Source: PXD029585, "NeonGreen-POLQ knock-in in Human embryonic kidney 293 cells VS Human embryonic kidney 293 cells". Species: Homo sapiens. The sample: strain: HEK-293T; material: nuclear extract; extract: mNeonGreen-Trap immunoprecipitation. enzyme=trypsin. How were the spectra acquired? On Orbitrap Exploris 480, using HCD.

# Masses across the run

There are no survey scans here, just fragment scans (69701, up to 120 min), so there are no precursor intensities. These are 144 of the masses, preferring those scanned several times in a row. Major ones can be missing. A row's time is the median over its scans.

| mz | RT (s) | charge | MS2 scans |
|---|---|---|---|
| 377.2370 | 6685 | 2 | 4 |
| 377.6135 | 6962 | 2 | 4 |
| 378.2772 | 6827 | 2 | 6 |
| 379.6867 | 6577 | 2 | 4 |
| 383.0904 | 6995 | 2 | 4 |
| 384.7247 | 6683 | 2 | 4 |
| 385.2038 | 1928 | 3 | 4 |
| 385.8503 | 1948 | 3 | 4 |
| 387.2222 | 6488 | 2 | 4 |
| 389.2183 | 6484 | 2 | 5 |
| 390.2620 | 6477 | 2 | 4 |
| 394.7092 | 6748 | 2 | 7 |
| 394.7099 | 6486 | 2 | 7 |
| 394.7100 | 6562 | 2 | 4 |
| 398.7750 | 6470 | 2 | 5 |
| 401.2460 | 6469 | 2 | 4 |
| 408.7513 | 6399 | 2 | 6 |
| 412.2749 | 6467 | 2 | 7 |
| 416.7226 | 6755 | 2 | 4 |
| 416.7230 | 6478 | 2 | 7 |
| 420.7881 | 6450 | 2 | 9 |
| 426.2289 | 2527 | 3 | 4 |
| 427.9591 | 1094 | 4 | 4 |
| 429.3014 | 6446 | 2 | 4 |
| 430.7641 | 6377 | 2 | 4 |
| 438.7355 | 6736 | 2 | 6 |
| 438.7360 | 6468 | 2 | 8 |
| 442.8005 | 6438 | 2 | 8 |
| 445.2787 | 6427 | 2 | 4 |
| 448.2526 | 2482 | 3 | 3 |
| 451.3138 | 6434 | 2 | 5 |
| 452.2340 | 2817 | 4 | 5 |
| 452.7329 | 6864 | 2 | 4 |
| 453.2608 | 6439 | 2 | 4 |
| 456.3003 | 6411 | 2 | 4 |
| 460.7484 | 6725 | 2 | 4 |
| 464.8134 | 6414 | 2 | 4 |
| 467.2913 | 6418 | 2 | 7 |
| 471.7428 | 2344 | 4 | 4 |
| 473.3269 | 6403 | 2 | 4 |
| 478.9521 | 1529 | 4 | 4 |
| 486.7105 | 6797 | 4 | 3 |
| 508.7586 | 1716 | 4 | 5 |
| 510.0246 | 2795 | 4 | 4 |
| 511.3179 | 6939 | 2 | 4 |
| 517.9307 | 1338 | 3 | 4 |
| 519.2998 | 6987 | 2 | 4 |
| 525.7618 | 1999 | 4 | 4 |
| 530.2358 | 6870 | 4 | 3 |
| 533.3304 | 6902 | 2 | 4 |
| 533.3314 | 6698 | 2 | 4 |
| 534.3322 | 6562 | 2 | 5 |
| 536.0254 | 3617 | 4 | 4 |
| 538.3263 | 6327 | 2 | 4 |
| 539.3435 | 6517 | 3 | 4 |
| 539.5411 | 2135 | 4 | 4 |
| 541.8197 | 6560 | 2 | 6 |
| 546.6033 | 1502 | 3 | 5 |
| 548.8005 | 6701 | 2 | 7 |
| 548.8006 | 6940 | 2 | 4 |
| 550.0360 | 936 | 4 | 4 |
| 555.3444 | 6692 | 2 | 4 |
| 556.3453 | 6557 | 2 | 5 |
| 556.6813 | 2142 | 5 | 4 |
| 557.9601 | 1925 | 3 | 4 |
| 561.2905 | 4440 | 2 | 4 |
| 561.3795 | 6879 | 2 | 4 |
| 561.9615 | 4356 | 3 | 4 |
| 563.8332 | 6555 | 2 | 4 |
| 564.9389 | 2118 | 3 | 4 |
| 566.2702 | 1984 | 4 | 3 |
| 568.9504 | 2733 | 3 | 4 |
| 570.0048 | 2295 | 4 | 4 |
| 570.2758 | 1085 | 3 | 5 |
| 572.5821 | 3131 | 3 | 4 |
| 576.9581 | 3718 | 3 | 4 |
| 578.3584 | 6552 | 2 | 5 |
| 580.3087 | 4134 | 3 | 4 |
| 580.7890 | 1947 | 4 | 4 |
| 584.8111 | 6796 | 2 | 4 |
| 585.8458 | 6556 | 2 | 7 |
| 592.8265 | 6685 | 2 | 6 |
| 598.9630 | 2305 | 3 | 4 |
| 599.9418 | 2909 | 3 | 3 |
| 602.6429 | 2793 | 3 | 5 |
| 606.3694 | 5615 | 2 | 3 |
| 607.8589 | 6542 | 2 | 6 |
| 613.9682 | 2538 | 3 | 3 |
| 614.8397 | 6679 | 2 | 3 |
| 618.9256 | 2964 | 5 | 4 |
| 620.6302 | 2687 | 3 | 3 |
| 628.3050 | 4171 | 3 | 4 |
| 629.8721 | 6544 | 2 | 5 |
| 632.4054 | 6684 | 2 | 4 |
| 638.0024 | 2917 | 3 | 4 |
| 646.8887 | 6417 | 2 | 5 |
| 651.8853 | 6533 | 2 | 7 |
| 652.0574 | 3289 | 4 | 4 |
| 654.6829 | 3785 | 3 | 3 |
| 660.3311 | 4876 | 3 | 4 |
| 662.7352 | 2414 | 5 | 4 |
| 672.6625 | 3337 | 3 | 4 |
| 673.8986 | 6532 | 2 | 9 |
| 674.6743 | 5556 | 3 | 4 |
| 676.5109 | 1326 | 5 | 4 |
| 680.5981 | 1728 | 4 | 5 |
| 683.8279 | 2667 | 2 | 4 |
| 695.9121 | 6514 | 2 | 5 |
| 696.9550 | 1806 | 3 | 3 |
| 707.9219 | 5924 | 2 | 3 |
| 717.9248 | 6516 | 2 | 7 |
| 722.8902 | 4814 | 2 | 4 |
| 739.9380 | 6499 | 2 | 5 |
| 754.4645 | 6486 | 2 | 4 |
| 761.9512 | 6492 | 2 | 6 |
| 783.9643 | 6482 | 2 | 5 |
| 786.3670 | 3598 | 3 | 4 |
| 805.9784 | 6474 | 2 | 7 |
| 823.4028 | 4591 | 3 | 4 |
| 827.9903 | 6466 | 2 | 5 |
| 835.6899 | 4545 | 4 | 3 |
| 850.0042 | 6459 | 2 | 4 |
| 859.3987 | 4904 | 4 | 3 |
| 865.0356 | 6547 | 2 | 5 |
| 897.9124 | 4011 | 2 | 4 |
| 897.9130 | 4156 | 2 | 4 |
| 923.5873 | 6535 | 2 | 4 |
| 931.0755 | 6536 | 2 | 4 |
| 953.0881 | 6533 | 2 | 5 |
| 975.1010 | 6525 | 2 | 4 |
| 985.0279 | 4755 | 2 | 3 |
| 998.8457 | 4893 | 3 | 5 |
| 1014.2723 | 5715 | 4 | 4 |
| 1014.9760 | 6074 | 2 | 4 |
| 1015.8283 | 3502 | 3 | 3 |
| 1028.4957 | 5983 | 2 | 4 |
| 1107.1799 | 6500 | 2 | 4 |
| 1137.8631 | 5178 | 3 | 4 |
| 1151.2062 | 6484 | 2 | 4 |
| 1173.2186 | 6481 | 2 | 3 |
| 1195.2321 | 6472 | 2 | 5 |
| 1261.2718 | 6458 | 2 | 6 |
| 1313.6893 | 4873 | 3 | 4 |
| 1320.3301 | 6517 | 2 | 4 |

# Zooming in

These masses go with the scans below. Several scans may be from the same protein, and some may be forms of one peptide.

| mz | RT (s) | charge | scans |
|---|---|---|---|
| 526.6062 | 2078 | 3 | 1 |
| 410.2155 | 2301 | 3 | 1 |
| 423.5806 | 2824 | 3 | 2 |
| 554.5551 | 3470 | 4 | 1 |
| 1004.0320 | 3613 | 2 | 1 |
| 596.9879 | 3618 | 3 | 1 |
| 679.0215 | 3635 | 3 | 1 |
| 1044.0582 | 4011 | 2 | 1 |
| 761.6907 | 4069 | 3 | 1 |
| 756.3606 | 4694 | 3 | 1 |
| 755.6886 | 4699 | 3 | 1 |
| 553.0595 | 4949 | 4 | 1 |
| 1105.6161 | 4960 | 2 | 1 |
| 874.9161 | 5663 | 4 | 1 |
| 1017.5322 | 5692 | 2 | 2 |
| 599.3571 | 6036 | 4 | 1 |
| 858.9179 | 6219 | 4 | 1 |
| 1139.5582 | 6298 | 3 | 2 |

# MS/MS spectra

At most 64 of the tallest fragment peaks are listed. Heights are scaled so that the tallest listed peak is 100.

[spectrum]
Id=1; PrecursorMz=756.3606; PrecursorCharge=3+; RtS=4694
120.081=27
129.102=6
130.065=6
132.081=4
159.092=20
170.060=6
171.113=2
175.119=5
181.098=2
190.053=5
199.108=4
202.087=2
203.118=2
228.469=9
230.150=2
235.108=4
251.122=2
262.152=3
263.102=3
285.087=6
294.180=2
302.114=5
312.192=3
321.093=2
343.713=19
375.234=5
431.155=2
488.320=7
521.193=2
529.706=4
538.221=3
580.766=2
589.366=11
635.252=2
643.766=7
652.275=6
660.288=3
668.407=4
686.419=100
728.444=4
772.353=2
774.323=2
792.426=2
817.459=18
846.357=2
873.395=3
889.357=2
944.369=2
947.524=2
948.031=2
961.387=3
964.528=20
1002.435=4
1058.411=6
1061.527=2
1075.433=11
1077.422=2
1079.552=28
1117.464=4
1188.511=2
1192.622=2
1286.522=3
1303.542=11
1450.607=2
Fragment assignments: 120.081 (imm. F), 159.092 (imm. W), 171.113 (int(PT-CO)), 175.119 (y1), 181.098 (int(PT-H2O)), 199.108 (int(PT)), 230.150 (int(TK)), 235.108 (int(DF-CO)), 262.152 (y2), 263.102 (int(DF)), 294.180 (int(PTI-H2O)), 302.114 (b2), 312.192 (int(PTI)), 343.713 (y6++), 375.234 (y3), 431.155 (b3), 488.320 (y4), 529.706 (b9-NH3++), 538.221 (b9++), 589.366 (y5), 643.766 (b11-NH3++), 652.275 (b11++), 668.407 (y6-H2O), 686.419 (y6), 817.459 (y7), 846.357 (b7), 944.369 (b8-NH3), 961.387 (b8), 964.528 (y8), 1058.411 (b9-NH3), 1075.433 (b9), 1079.552 (y9), 1188.511 (b10), 1286.522 (b11-NH3), 1303.542 (b11), 1450.607 (b12)
Top hit: WDETKGEDNIDFMPTILSR
Reliability: very strong
Competing matches: nothing close

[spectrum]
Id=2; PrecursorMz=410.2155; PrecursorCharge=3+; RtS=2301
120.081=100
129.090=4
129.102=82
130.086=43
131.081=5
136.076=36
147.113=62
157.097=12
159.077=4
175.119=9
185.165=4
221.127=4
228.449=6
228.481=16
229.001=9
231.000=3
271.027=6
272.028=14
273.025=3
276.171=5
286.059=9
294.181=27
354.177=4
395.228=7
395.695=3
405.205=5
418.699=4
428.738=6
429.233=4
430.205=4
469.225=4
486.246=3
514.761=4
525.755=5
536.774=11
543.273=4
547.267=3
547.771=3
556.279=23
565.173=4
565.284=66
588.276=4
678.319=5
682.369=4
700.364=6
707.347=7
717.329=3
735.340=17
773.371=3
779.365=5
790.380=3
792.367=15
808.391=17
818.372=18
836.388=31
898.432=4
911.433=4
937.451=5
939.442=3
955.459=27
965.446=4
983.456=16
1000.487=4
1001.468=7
Fragment assignments: 120.081 (imm. F), 129.102 (a2), 130.086 (y1-NH3), 131.081 (int(GT-CO)), 147.113 (y1), 157.097 (b2), 159.077 (int(GT)), 276.171 (y2-H2O), 294.181 (y2), 395.228 (y3), 428.738 (y7++), 430.205 (int(GTDR)), 486.246 (y8++), 536.774 (y9++), 556.279 (y10-H2O++), 565.284 (y10++), 700.364 (y6)
Top hit: VGTDRTGFTFK
Reliability: very strong
Competing matches: nothing close

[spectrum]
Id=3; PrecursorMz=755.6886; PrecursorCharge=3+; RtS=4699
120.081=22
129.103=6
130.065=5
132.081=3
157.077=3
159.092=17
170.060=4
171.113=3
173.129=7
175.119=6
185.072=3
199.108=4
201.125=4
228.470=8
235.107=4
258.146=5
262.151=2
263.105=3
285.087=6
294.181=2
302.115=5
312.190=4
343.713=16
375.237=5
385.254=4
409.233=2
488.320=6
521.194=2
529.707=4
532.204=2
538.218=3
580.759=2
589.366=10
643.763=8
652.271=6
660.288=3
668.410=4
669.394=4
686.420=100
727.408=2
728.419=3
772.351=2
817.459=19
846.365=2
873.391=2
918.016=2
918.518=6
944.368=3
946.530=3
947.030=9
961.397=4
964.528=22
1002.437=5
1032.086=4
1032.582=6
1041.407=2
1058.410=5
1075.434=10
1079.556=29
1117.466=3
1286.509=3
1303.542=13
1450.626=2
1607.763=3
Fragment assignments: -
Top hit: none found

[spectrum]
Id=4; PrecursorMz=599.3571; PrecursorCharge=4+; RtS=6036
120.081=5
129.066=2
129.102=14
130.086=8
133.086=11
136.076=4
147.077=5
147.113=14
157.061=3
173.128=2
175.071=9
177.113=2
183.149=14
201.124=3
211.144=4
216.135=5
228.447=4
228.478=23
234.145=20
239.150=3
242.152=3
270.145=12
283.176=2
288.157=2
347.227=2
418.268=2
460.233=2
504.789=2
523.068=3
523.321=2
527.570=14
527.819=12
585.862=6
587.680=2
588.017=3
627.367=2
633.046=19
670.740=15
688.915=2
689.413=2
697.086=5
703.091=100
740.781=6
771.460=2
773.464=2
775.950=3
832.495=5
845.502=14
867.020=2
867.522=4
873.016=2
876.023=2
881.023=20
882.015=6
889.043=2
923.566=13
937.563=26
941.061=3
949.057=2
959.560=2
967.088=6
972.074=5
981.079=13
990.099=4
Fragment assignments: 129.102 (y1-H2O), 130.086 (y1-NH3), 147.077 (a2), 147.113 (y1), 157.061 (b2-H2O), 175.071 (b2), 183.149 (int(IP-CO)), 201.124 (y4-NH3++), 211.144 (int(IP)), 216.135 (y2-H2O), 234.145 (y2), 242.152 (int(QL)), 270.145 (b3-H2O), 288.157 (b3), 347.227 (y3), 418.268 (y4), 527.570 (y19++++), 527.819 (y19++++ isotope), 585.862 (y11++), 633.046 (y17+++), 670.740 (y18+++), 703.091 (y19+++), 740.781 (y20+++), 832.495 (b15++), 889.043 (b16++), 949.057 (y17++)
Top hit: SSIPITVRQLEAIVRIAEALSK
Reliability: very strong
Competing matches: nothing close

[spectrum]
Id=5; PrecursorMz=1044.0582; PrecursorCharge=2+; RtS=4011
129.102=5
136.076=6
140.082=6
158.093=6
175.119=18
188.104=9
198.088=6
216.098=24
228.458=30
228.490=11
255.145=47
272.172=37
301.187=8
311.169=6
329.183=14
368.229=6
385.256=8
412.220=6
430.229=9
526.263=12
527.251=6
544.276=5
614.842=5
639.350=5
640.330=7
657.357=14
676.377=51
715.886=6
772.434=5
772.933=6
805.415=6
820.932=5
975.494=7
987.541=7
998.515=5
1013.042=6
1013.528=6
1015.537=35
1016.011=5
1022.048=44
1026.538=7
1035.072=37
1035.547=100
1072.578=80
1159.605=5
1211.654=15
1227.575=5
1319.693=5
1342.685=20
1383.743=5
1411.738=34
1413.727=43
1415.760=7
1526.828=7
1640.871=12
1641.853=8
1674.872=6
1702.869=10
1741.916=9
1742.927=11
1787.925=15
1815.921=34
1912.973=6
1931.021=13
Fragment assignments: 136.076 (imm. Y), 158.093 (y1-NH3), 175.119 (y1), 188.104 (a2), 198.088 (b2-H2O), 216.098 (b2), 255.145 (y2-NH3), 272.172 (y2), 301.187 (a3), 311.169 (b3-H2O), 329.183 (b3), 368.229 (y3-NH3), 385.256 (y3), 412.220 (b4-H2O), 430.229 (b4), 526.263 (b5-H2O), 527.251 (b5-NH3), 544.276 (b5), 614.842 (y11++), 639.350 (b6-H2O), 640.330 (b6-NH3), 657.357 (b6), 676.377 (y6), 715.886 (y13++), 772.434 (y14++), 772.933 (y14++ isotope), 805.415 (y7), 820.932 (y15-NH3++), 987.541 (a9), 998.515 (b9-NH3), 1015.537 (b9), 1035.547 (precursor-NH3++), 1072.578 (y10), 1211.654 (y11-NH3), 1342.685 (y12-NH3), 1383.743 (a13), 1411.738 (b13), 1413.727 (y13-NH3), 1526.828 (y14-NH3), 1640.871 (y15-NH3), 1674.872 (a16), 1702.869 (b16), 1741.916 (y16-NH3), 1742.927 (y16-NH3 isotope)
Top hit: NTLTNIAMRPGLEGYALPR
Reliability: very strong
Competing matches: nothing close

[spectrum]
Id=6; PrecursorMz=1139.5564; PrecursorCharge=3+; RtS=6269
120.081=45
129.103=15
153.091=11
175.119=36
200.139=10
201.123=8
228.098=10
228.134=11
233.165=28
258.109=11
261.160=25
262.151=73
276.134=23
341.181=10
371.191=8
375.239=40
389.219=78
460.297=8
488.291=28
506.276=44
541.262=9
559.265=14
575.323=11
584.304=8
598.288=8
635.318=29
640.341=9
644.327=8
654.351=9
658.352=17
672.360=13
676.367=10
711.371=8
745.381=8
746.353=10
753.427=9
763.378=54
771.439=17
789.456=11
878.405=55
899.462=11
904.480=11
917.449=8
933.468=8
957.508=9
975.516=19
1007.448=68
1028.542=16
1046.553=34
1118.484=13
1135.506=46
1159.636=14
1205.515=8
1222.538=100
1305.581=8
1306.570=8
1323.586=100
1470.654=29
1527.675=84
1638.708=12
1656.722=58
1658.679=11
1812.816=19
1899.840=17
Fragment assignments: 120.081 (imm. F), 175.119 (y1), 200.139 (int(QV-CO)), 201.123 (int(LS)), 228.134 (int(QV)), 233.165 (a2), 258.109 (int(QE)), 261.160 (b2), 262.151 (y2), 276.134 (int(FQ)), 371.191 (int(LDAA)), 375.239 (y3), 389.219 (b3), 488.291 (b4), 506.276 (y4), 575.323 (b5), 635.318 (y5), 658.352 (b6-H2O), 676.367 (b6), 746.353 (y6-NH3), 763.378 (y6), 771.439 (b7-H2O), 789.456 (b7), 878.405 (y7), 904.480 (b8), 957.508 (b9-H2O), 975.516 (b9), 1007.448 (y8), 1028.542 (b10-H2O), 1046.553 (b10), 1118.484 (y9-NH3), 1135.506 (y9), 1159.636 (b11), 1205.515 (y10-NH3), 1222.538 (y10), 1305.581 (y11-H2O), 1306.570 (y11-NH3), 1323.586 (y11), 1470.654 (y12), 1527.675 (y13), 1638.708 (y14-H2O), 1656.722 (y14), 1812.816 (y16), 1899.840 (y17)
Top hit: LFQVSTLDAALSGTLSGVEGFTSQEDQEMLSR
Reliability: very strong
Competing matches: nothing close

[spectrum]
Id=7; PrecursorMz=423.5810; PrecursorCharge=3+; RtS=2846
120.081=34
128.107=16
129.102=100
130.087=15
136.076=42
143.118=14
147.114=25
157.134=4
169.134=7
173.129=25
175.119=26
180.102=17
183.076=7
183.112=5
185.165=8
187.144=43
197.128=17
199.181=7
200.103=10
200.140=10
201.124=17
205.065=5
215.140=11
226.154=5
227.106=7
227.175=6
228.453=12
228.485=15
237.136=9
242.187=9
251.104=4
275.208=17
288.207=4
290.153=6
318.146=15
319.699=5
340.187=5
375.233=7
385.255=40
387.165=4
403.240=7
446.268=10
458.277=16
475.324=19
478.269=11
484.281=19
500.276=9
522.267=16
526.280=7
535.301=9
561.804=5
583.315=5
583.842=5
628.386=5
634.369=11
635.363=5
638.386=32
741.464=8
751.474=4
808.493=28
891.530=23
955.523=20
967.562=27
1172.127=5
Fragment assignments: 129.102 (y1-H2O), 130.087 (y1-NH3), 136.076 (imm. Y), 147.114 (y1), 173.129 (a2), 183.112 (b2-H2O), 201.124 (b2), 275.208 (y2), 318.146 (int(IM[Oxidation]G)), 319.699 (y5++), 446.268 (y8-CH4SO++), 475.324 (y4), 478.269 (y8++), 638.386 (y5), 751.474 (y6), 808.493 (y7), 891.530 (y8-CH4SO), 955.523 (y8)
Top hit: VTIM[Oxidation]GIYSIKK
Reliability: very strong
Competing matches: nothing close

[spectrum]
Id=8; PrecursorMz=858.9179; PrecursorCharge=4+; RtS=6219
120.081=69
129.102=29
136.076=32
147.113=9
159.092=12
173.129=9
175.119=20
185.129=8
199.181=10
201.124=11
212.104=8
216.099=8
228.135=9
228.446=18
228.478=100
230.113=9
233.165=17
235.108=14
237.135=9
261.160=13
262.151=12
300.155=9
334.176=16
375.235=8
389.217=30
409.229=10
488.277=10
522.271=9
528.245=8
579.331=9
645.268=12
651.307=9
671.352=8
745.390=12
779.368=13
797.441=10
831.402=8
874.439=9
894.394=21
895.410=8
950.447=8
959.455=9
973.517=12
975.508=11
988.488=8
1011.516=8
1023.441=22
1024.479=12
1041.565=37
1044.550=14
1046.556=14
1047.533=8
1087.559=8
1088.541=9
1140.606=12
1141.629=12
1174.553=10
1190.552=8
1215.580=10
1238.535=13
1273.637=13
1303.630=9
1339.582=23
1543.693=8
Relative to scan 6, the neutral mass is about 16.00 Da heavier. The peaks in common include that scan's b2, b3, b9, b10, y1, y2 and y3. Moved by the same mass: that scan's y4 to 522.271, y5 to 651.307, y6 to 779.368, y7 to 894.394, y8 to 1023.441.
Fragment assignments: 120.081 (imm. F), 175.119 (y1), 233.165 (a2), 261.160 (b2), 262.151 (y2), 300.155 (int(LDA)), 375.235 (y3), 389.217 (b3), 522.271 (y4), 651.307 (y5), 779.368 (y6), 894.394 (y7), 975.508 (b9), 1023.441 (y8), 1046.556 (b10), 1141.629 (b11-H2O), 1238.535 (y10), 1339.582 (y11)
Top hit: LFQVSTLDAALSGTLSGVEGFTSQEDQEM[Oxidation]LSR
Reliability: strong
Competing matches: nothing close

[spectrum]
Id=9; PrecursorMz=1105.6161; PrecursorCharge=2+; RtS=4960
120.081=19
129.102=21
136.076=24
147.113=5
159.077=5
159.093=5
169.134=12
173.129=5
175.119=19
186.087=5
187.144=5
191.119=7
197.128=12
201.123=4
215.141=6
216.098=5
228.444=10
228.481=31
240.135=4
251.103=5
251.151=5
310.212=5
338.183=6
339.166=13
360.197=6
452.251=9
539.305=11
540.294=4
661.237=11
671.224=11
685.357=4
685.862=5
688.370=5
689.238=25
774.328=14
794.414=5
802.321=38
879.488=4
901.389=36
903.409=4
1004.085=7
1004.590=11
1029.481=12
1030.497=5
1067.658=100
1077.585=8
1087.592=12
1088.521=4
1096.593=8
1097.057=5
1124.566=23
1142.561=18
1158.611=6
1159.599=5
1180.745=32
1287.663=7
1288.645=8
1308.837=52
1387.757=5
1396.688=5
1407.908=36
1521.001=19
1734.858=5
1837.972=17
Fragment assignments: 159.077 (int(AS)), 175.119 (y1), 251.151 (int(HL)), 338.183 (int(SHL)), 671.224 (b6-H2O), 689.238 (b6), 774.328 (a7), 802.321 (b7), 901.389 (b8), 1004.085 (y19++), 1004.590 (y19++ isotope), 1029.481 (b9), 1067.658 (y11), 1096.593 (precursor-NH3++), 1124.566 (b10-H2O), 1142.561 (b10), 1180.745 (y12), 1308.837 (y13), 1407.908 (y14), 1521.001 (y15)
Top hit: SDMMSHLVKIPGIIIAASAVR picked at isotope +1
Reliability: strong
Competing matches: nothing close

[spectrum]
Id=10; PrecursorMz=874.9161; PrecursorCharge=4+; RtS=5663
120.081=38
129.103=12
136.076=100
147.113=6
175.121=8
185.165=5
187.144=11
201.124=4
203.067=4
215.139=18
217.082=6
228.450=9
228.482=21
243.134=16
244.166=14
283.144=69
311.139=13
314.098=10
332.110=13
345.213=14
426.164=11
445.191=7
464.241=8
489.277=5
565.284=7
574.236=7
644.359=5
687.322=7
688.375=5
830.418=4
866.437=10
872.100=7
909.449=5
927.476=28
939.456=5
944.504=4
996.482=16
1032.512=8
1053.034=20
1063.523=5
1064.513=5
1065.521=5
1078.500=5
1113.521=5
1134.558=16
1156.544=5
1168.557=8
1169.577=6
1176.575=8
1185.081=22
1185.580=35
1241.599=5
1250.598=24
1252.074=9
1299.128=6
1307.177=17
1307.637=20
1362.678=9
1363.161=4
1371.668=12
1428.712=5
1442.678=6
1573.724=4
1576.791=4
Fragment assignments: 120.081 (imm. F), 129.103 (y1-H2O), 136.076 (imm. Y), 147.113 (y1), 203.067 (int(DS)), 215.139 (int(EL-CO)), 217.082 (int(SE)), 243.134 (int(EL)), 244.166 (y2), 283.144 (a2), 311.139 (b2), 314.098 (int(DSE-H2O)), 332.110 (int(DSE)), 345.213 (y3), 426.164 (b3), 445.191 (int(DSEL)), 464.241 (y9++), 644.359 (y6), 830.418 (y8), 866.437 (y15-NH3++), 927.476 (y9), 939.456 (y16++), 996.482 (y17++), 1053.034 (y18++), 1134.558 (y19++), 1176.575 (y20-NH3++), 1185.081 (y20++), 1185.580 (y20++ isotope), 1241.599 (y21-H2O++), 1250.598 (y21++), 1362.678 (y23-H2O++), 1363.161 (y23-NH3++), 1371.668 (y23++)
Top hit: YFDSELELMTYINENWDRLHPGELADTPK
Reliability: very strong
Competing matches: nothing close

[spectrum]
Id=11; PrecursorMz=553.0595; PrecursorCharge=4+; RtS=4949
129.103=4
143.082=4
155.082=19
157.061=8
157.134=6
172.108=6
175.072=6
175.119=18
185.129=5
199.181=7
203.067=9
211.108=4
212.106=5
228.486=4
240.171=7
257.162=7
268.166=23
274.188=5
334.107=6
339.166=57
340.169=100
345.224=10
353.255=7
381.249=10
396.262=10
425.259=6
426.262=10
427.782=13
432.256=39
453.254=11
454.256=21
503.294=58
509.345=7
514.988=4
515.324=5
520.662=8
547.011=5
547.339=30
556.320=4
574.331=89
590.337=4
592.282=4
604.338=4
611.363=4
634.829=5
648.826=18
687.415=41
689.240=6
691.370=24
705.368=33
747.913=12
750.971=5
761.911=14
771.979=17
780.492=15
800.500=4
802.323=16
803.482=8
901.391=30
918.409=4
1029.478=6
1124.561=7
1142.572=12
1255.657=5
Fragment assignments: 143.082 (int(AA)), 155.082 (int(PG)), 157.134 (int(IA-CO)), 175.072 (a2), 175.119 (y1), 185.129 (int(IA)), 203.067 (b2), 257.162 (y2-NH3), 268.166 (int(IPG)), 274.188 (y2), 334.107 (b3), 345.224 (y3), 381.249 (int(IPGI)), 396.262 (int(KIPG)), 432.256 (y4), 503.294 (y5), 556.320 (y6-H2O), 574.331 (y6), 648.826 (b12++), 687.415 (y7), 689.240 (b6), 705.368 (b13++), 761.911 (b14++), 800.500 (y8), 802.323 (b7), 901.391 (b8), 1029.478 (b9), 1124.561 (b10-H2O), 1142.572 (b10)
Top hit: SDMMSHLVKIPGIIIAASAVR
Reliability: very strong
Competing matches: nothing close

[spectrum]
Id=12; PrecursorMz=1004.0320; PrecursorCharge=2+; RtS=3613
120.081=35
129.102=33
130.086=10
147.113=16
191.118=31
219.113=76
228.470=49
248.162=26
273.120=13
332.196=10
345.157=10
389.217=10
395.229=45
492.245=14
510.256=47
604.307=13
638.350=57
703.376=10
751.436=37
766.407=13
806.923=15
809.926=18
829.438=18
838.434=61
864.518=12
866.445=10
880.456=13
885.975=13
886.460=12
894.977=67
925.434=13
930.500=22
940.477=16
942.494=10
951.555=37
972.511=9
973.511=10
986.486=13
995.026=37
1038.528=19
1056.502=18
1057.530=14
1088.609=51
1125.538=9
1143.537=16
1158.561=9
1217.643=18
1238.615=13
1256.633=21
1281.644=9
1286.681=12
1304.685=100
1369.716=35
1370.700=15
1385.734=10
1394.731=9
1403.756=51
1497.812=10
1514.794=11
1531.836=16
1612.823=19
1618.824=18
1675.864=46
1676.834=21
Fragment assignments: 120.081 (imm. F), 129.102 (y1-H2O), 130.086 (y1-NH3), 147.113 (y1), 191.118 (a2), 219.113 (b2), 248.162 (y2), 273.120 (int(GSQ)), 332.196 (b3), 389.217 (b4), 395.229 (y3), 492.245 (y4-H2O), 510.256 (y4), 604.307 (b6), 638.350 (y5), 703.376 (b7), 751.436 (y6), 766.407 (y13++), 806.923 (b15++), 809.926 (y14++), 829.438 (y15-H2O++), 838.434 (y15++), 864.518 (y7), 880.456 (b16++), 885.975 (y16-H2O++), 886.460 (y16-NH3++), 894.977 (y16++), 930.500 (y17++), 951.555 (y8), 995.026 (precursor-H2O++), 1056.502 (b10), 1088.609 (y9), 1125.538 (b11-H2O), 1143.537 (b11), 1217.643 (y10), 1238.615 (b12-H2O), 1256.633 (b12), 1286.681 (y11-H2O), 1304.685 (y11), 1369.716 (b13), 1385.734 (y12-H2O), 1403.756 (y12), 1497.812 (b14), 1514.794 (y13-NH3), 1531.836 (y13), 1612.823 (b15), 1618.824 (y14), 1675.864 (y15)
Top hit: FAIGSQVSEHSIIKDFTK
Reliability: very strong
Competing matches: nothing close

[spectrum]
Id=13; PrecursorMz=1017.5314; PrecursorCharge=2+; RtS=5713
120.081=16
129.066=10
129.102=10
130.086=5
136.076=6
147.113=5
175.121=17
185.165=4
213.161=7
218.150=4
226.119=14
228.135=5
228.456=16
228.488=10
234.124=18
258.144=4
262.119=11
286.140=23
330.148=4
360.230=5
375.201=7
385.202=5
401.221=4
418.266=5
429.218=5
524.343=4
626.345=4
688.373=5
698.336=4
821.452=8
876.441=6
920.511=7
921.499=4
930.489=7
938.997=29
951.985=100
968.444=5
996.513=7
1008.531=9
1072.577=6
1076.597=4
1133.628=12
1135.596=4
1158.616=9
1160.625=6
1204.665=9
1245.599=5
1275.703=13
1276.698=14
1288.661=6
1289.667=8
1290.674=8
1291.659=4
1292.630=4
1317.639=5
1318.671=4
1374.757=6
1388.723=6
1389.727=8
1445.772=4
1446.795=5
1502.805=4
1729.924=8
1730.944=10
Fragment assignments: -
Top hit: no reliable match

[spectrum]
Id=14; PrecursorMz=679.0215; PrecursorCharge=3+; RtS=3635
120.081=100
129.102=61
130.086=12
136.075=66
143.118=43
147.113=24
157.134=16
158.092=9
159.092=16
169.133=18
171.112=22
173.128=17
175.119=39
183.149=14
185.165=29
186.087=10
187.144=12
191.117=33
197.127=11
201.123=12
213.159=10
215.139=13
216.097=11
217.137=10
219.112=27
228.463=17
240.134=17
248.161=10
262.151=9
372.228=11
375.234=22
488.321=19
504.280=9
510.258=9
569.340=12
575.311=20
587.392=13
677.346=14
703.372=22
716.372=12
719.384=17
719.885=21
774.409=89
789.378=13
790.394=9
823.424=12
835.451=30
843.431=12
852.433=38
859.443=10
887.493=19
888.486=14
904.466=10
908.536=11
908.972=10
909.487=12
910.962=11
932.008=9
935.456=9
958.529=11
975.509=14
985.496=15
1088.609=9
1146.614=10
Fragment assignments: 120.081 (imm. F), 129.102 (y1-H2O), 130.086 (y1-NH3), 147.113 (y1), 191.117 (a2), 219.112 (b2), 248.161 (y2), 504.280 (int(IKDF)), 510.258 (y4), 703.372 (b7), 716.372 (y12++), 843.431 (y15-H2O++), 852.433 (y15++), 908.972 (y16++), 1088.609 (y9)
Top hit: FAIGSQVS[Formyl]EHSIIKDFTK
Reliability: very weak
Competing matches: nothing close

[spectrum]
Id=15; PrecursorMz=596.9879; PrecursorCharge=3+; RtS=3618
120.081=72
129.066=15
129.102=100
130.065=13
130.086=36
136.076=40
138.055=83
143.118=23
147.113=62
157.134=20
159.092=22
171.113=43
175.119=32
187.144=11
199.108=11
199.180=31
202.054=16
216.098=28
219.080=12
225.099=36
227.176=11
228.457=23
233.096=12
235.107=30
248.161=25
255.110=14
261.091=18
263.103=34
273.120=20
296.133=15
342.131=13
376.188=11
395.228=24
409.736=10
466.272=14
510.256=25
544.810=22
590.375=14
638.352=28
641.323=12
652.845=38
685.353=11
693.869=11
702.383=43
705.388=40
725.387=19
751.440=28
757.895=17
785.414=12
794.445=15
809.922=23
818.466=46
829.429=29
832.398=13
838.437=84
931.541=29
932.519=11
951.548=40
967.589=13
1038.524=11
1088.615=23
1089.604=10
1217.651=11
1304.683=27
Relative to scan 12, the neutral mass is about 218.11 Da lighter. Shared peaks include that scan's y5, y6, y8, y9, y10, y11, y14++ and y15++. Moved by the same mass: scan 12's b4 to 171.113 (b2 here), b12 to 1038.524 (b10 here).
Fragment assignments: 120.081 (imm. F), 129.102 (y1-H2O), 130.086 (y1-NH3), 143.118 (a2), 147.113 (y1), 171.113 (b2), 199.180 (int(II-CO)), 216.098 (int(SQ)), 225.099 (int(HS)), 227.176 (int(II)), 235.107 (int(DF-CO)), 248.161 (y2), 255.110 (int(GSQ-H2O)), 263.103 (int(DF)), 273.120 (int(GSQ)), 395.228 (y3), 510.256 (y4), 544.810 (y9++), 638.352 (y5), 652.845 (y11++), 693.869 (y12-NH3++), 702.383 (y12++), 751.440 (y6), 757.895 (y13-NH3++), 809.922 (y14++), 829.429 (y15-H2O++), 838.437 (y15++), 951.548 (y8), 1038.524 (b10), 1088.615 (y9), 1217.651 (y10), 1304.683 (y11)
Top hit: IGSQVSEHSIIKDFTK
Reliability: very strong
Competing matches: nothing close

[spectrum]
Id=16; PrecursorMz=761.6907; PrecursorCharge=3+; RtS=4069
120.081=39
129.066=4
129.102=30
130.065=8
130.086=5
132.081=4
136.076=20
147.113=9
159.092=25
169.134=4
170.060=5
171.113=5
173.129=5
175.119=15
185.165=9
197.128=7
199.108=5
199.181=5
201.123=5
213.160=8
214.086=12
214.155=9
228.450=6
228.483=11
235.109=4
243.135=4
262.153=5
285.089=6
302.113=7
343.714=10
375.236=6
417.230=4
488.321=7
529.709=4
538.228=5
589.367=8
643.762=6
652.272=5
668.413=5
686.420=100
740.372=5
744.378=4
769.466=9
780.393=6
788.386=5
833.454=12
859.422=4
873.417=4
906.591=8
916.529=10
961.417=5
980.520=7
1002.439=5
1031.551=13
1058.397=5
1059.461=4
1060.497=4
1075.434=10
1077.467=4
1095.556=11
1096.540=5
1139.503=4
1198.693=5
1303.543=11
Compared with scan 1, this peptide measures about 15.99 Da heavier. The peaks in common include that scan's b11++, y1, y2, y3, y4, y5, y6 and y6++. Shifted by that mass: that scan's y7 to 833.454, y8 to 980.520, y9 to 1095.556.
Fragment assignments: 120.081 (imm. F), 159.092 (imm. W), 171.113 (int(PT-CO)), 173.129 (int(LS-CO)), 175.119 (y1), 199.108 (int(PT)), 201.123 (int(LS)), 262.153 (y2), 302.113 (b2), 343.714 (y6++), 375.236 (y3), 417.230 (y7++), 488.321 (y4), 529.709 (b9-NH3++), 538.228 (b9++), 589.367 (y5), 643.762 (b11-NH3++), 652.272 (b11++), 668.413 (y6-H2O), 686.420 (y6), 833.454 (y7), 916.529 (y8-CH4SO), 980.520 (y8), 1002.439 (b17-H2O++), 1031.551 (y9-CH4SO), 1058.397 (b9-NH3), 1075.434 (b9), 1095.556 (y9), 1303.543 (b11)
Top hit: WDETKGEDNIDFM[Oxidation]PTILSR
Reliability: very strong
Competing matches: nothing close

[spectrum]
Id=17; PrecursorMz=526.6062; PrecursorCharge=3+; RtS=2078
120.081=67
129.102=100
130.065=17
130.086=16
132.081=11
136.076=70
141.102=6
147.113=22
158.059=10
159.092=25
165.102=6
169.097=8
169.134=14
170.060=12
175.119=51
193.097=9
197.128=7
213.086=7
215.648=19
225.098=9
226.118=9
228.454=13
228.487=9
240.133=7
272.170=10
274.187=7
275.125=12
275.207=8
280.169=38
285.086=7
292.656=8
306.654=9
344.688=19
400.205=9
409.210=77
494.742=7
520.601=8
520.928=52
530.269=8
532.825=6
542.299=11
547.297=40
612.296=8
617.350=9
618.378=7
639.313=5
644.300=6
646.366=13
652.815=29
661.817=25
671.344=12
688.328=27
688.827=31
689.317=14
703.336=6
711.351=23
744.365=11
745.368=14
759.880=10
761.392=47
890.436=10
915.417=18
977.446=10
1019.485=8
Fragment assignments: 120.081 (b2-NH3++), 175.119 (y1), 215.648 (y3++), 274.187 (y2), 280.169 (y4++), 344.688 (y5++), 400.205 (y6-H2O++), 409.210 (y6++), 520.601 (precursor-H2O+++), 520.928 (precursor-NH3+++), 530.269 (b5-NH3), 542.299 (y4-NH3), 547.297 (b5), 644.300 (b11-NH3++), 646.366 (b6), 652.815 (b11++), 661.817 (y11++), 671.344 (y5-NH3), 711.351 (y12++), 744.365 (b7-NH3), 761.392 (b7), 890.436 (b8), 915.417 (y7-NH3), 1019.485 (b9)
Top hit: RVSFGVDEEERVR
Reliability: very strong
Competing matches: nothing close

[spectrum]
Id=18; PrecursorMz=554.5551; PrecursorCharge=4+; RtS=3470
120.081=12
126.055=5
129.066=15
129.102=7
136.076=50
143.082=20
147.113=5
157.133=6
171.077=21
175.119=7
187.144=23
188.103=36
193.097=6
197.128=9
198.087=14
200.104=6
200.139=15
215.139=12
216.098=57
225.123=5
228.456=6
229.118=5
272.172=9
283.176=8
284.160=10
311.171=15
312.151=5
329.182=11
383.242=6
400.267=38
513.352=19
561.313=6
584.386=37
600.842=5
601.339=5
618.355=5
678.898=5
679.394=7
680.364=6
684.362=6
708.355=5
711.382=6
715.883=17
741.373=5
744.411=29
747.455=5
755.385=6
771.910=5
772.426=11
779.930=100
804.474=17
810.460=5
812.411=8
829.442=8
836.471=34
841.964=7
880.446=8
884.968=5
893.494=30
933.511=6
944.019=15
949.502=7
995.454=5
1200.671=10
Compared with scan 5, this peptide measures about 128.09 Da heavier. Shared peaks include that scan's b2 and b3. Shifted by that mass: that scan's y2 to 400.267 (y3 here), y3 to 513.352 (y4 here), y6 to 804.474 (y7 here), y7 to 933.511 (y8 here), y10 to 1200.671 (y11 here).
Fragment assignments: 129.102 (y1-H2O), 136.076 (imm. Y), 147.113 (y1), 187.144 (int(TL-CO)), 188.103 (a2), 197.128 (int(TL-H2O)), 198.087 (b2-H2O), 215.139 (int(TL)), 216.098 (b2), 311.171 (b3-H2O), 329.182 (b3), 383.242 (y3-NH3), 400.267 (y3), 513.352 (y4), 584.386 (y5), 600.842 (y11++), 601.339 (y11++ isotope), 678.898 (y12++), 679.394 (y12++ isotope), 744.411 (y13++), 747.455 (y6), 779.930 (y14++), 804.474 (y7), 836.471 (y15++), 893.494 (y16++), 933.511 (y8), 944.019 (y17++), 1200.671 (y11)
Top hit: NTLTNIAMRPGLEGYALPRK
Reliability: very strong
Competing matches: nothing close

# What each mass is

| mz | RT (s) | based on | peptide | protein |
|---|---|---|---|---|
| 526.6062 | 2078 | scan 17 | RVSFGVDEEERVR | CHCHD6 |
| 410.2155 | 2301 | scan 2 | VGTDRTGFTFK | MCM5 |
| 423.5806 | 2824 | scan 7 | VTIM[Oxidation]GIYSIKK | MCM5 |
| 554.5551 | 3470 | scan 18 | NTLTNIAMRPGLEGYALPRK | MCM5 |
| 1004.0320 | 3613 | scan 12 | FAIGSQVSEHSIIKDFTK | MCM5 |
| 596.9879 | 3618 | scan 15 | IGSQVSEHSIIKDFTK | MCM5 |
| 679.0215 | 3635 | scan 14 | FAIGSQVS[Formyl]EHSIIKDFTK (only a guess) | MCM5, if the peptide is right |
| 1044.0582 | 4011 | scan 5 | NTLTNIAMRPGLEGYALPR | MCM5 |
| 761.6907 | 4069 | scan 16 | WDETKGEDNIDFM[Oxidation]PTILSR | MCM5 |
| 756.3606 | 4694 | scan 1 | WDETKGEDNIDFMPTILSR | MCM5 |
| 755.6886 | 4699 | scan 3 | unlabelled | - |
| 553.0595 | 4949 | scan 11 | SDMMSHLVKIPGIIIAASAVR | MCM5 |
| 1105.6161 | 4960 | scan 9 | SDMMSHLVKIPGIIIAASAVR picked at isotope +1 | MCM5 |
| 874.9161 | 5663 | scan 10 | YFDSELELMTYINENWDRLHPGELADTPK | MTF2 |
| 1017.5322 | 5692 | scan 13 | unlabelled | - |
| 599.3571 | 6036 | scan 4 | SSIPITVRQLEAIVRIAEALSK | MCM5 |
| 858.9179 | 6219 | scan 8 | LFQVSTLDAALSGTLSGVEGFTSQEDQEM[Oxidation]LSR | MCM5 |
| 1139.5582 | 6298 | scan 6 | LFQVSTLDAALSGTLSGVEGFTSQEDQEMLSR | MCM5 |

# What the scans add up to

- Scans 1, 2, 4, 5, 6, 7, 8, 9, 11, 12, 15, 16 and 18: 10 peptides of DNA replication licensing factor MCM5 (MCM5, P33992). These scans cover residues 44-54, 142-162, 177-196, 263-273, 495-513, 604-625, 643-674 and 683-700 of its 734 residues. Scan 14 may belong here too.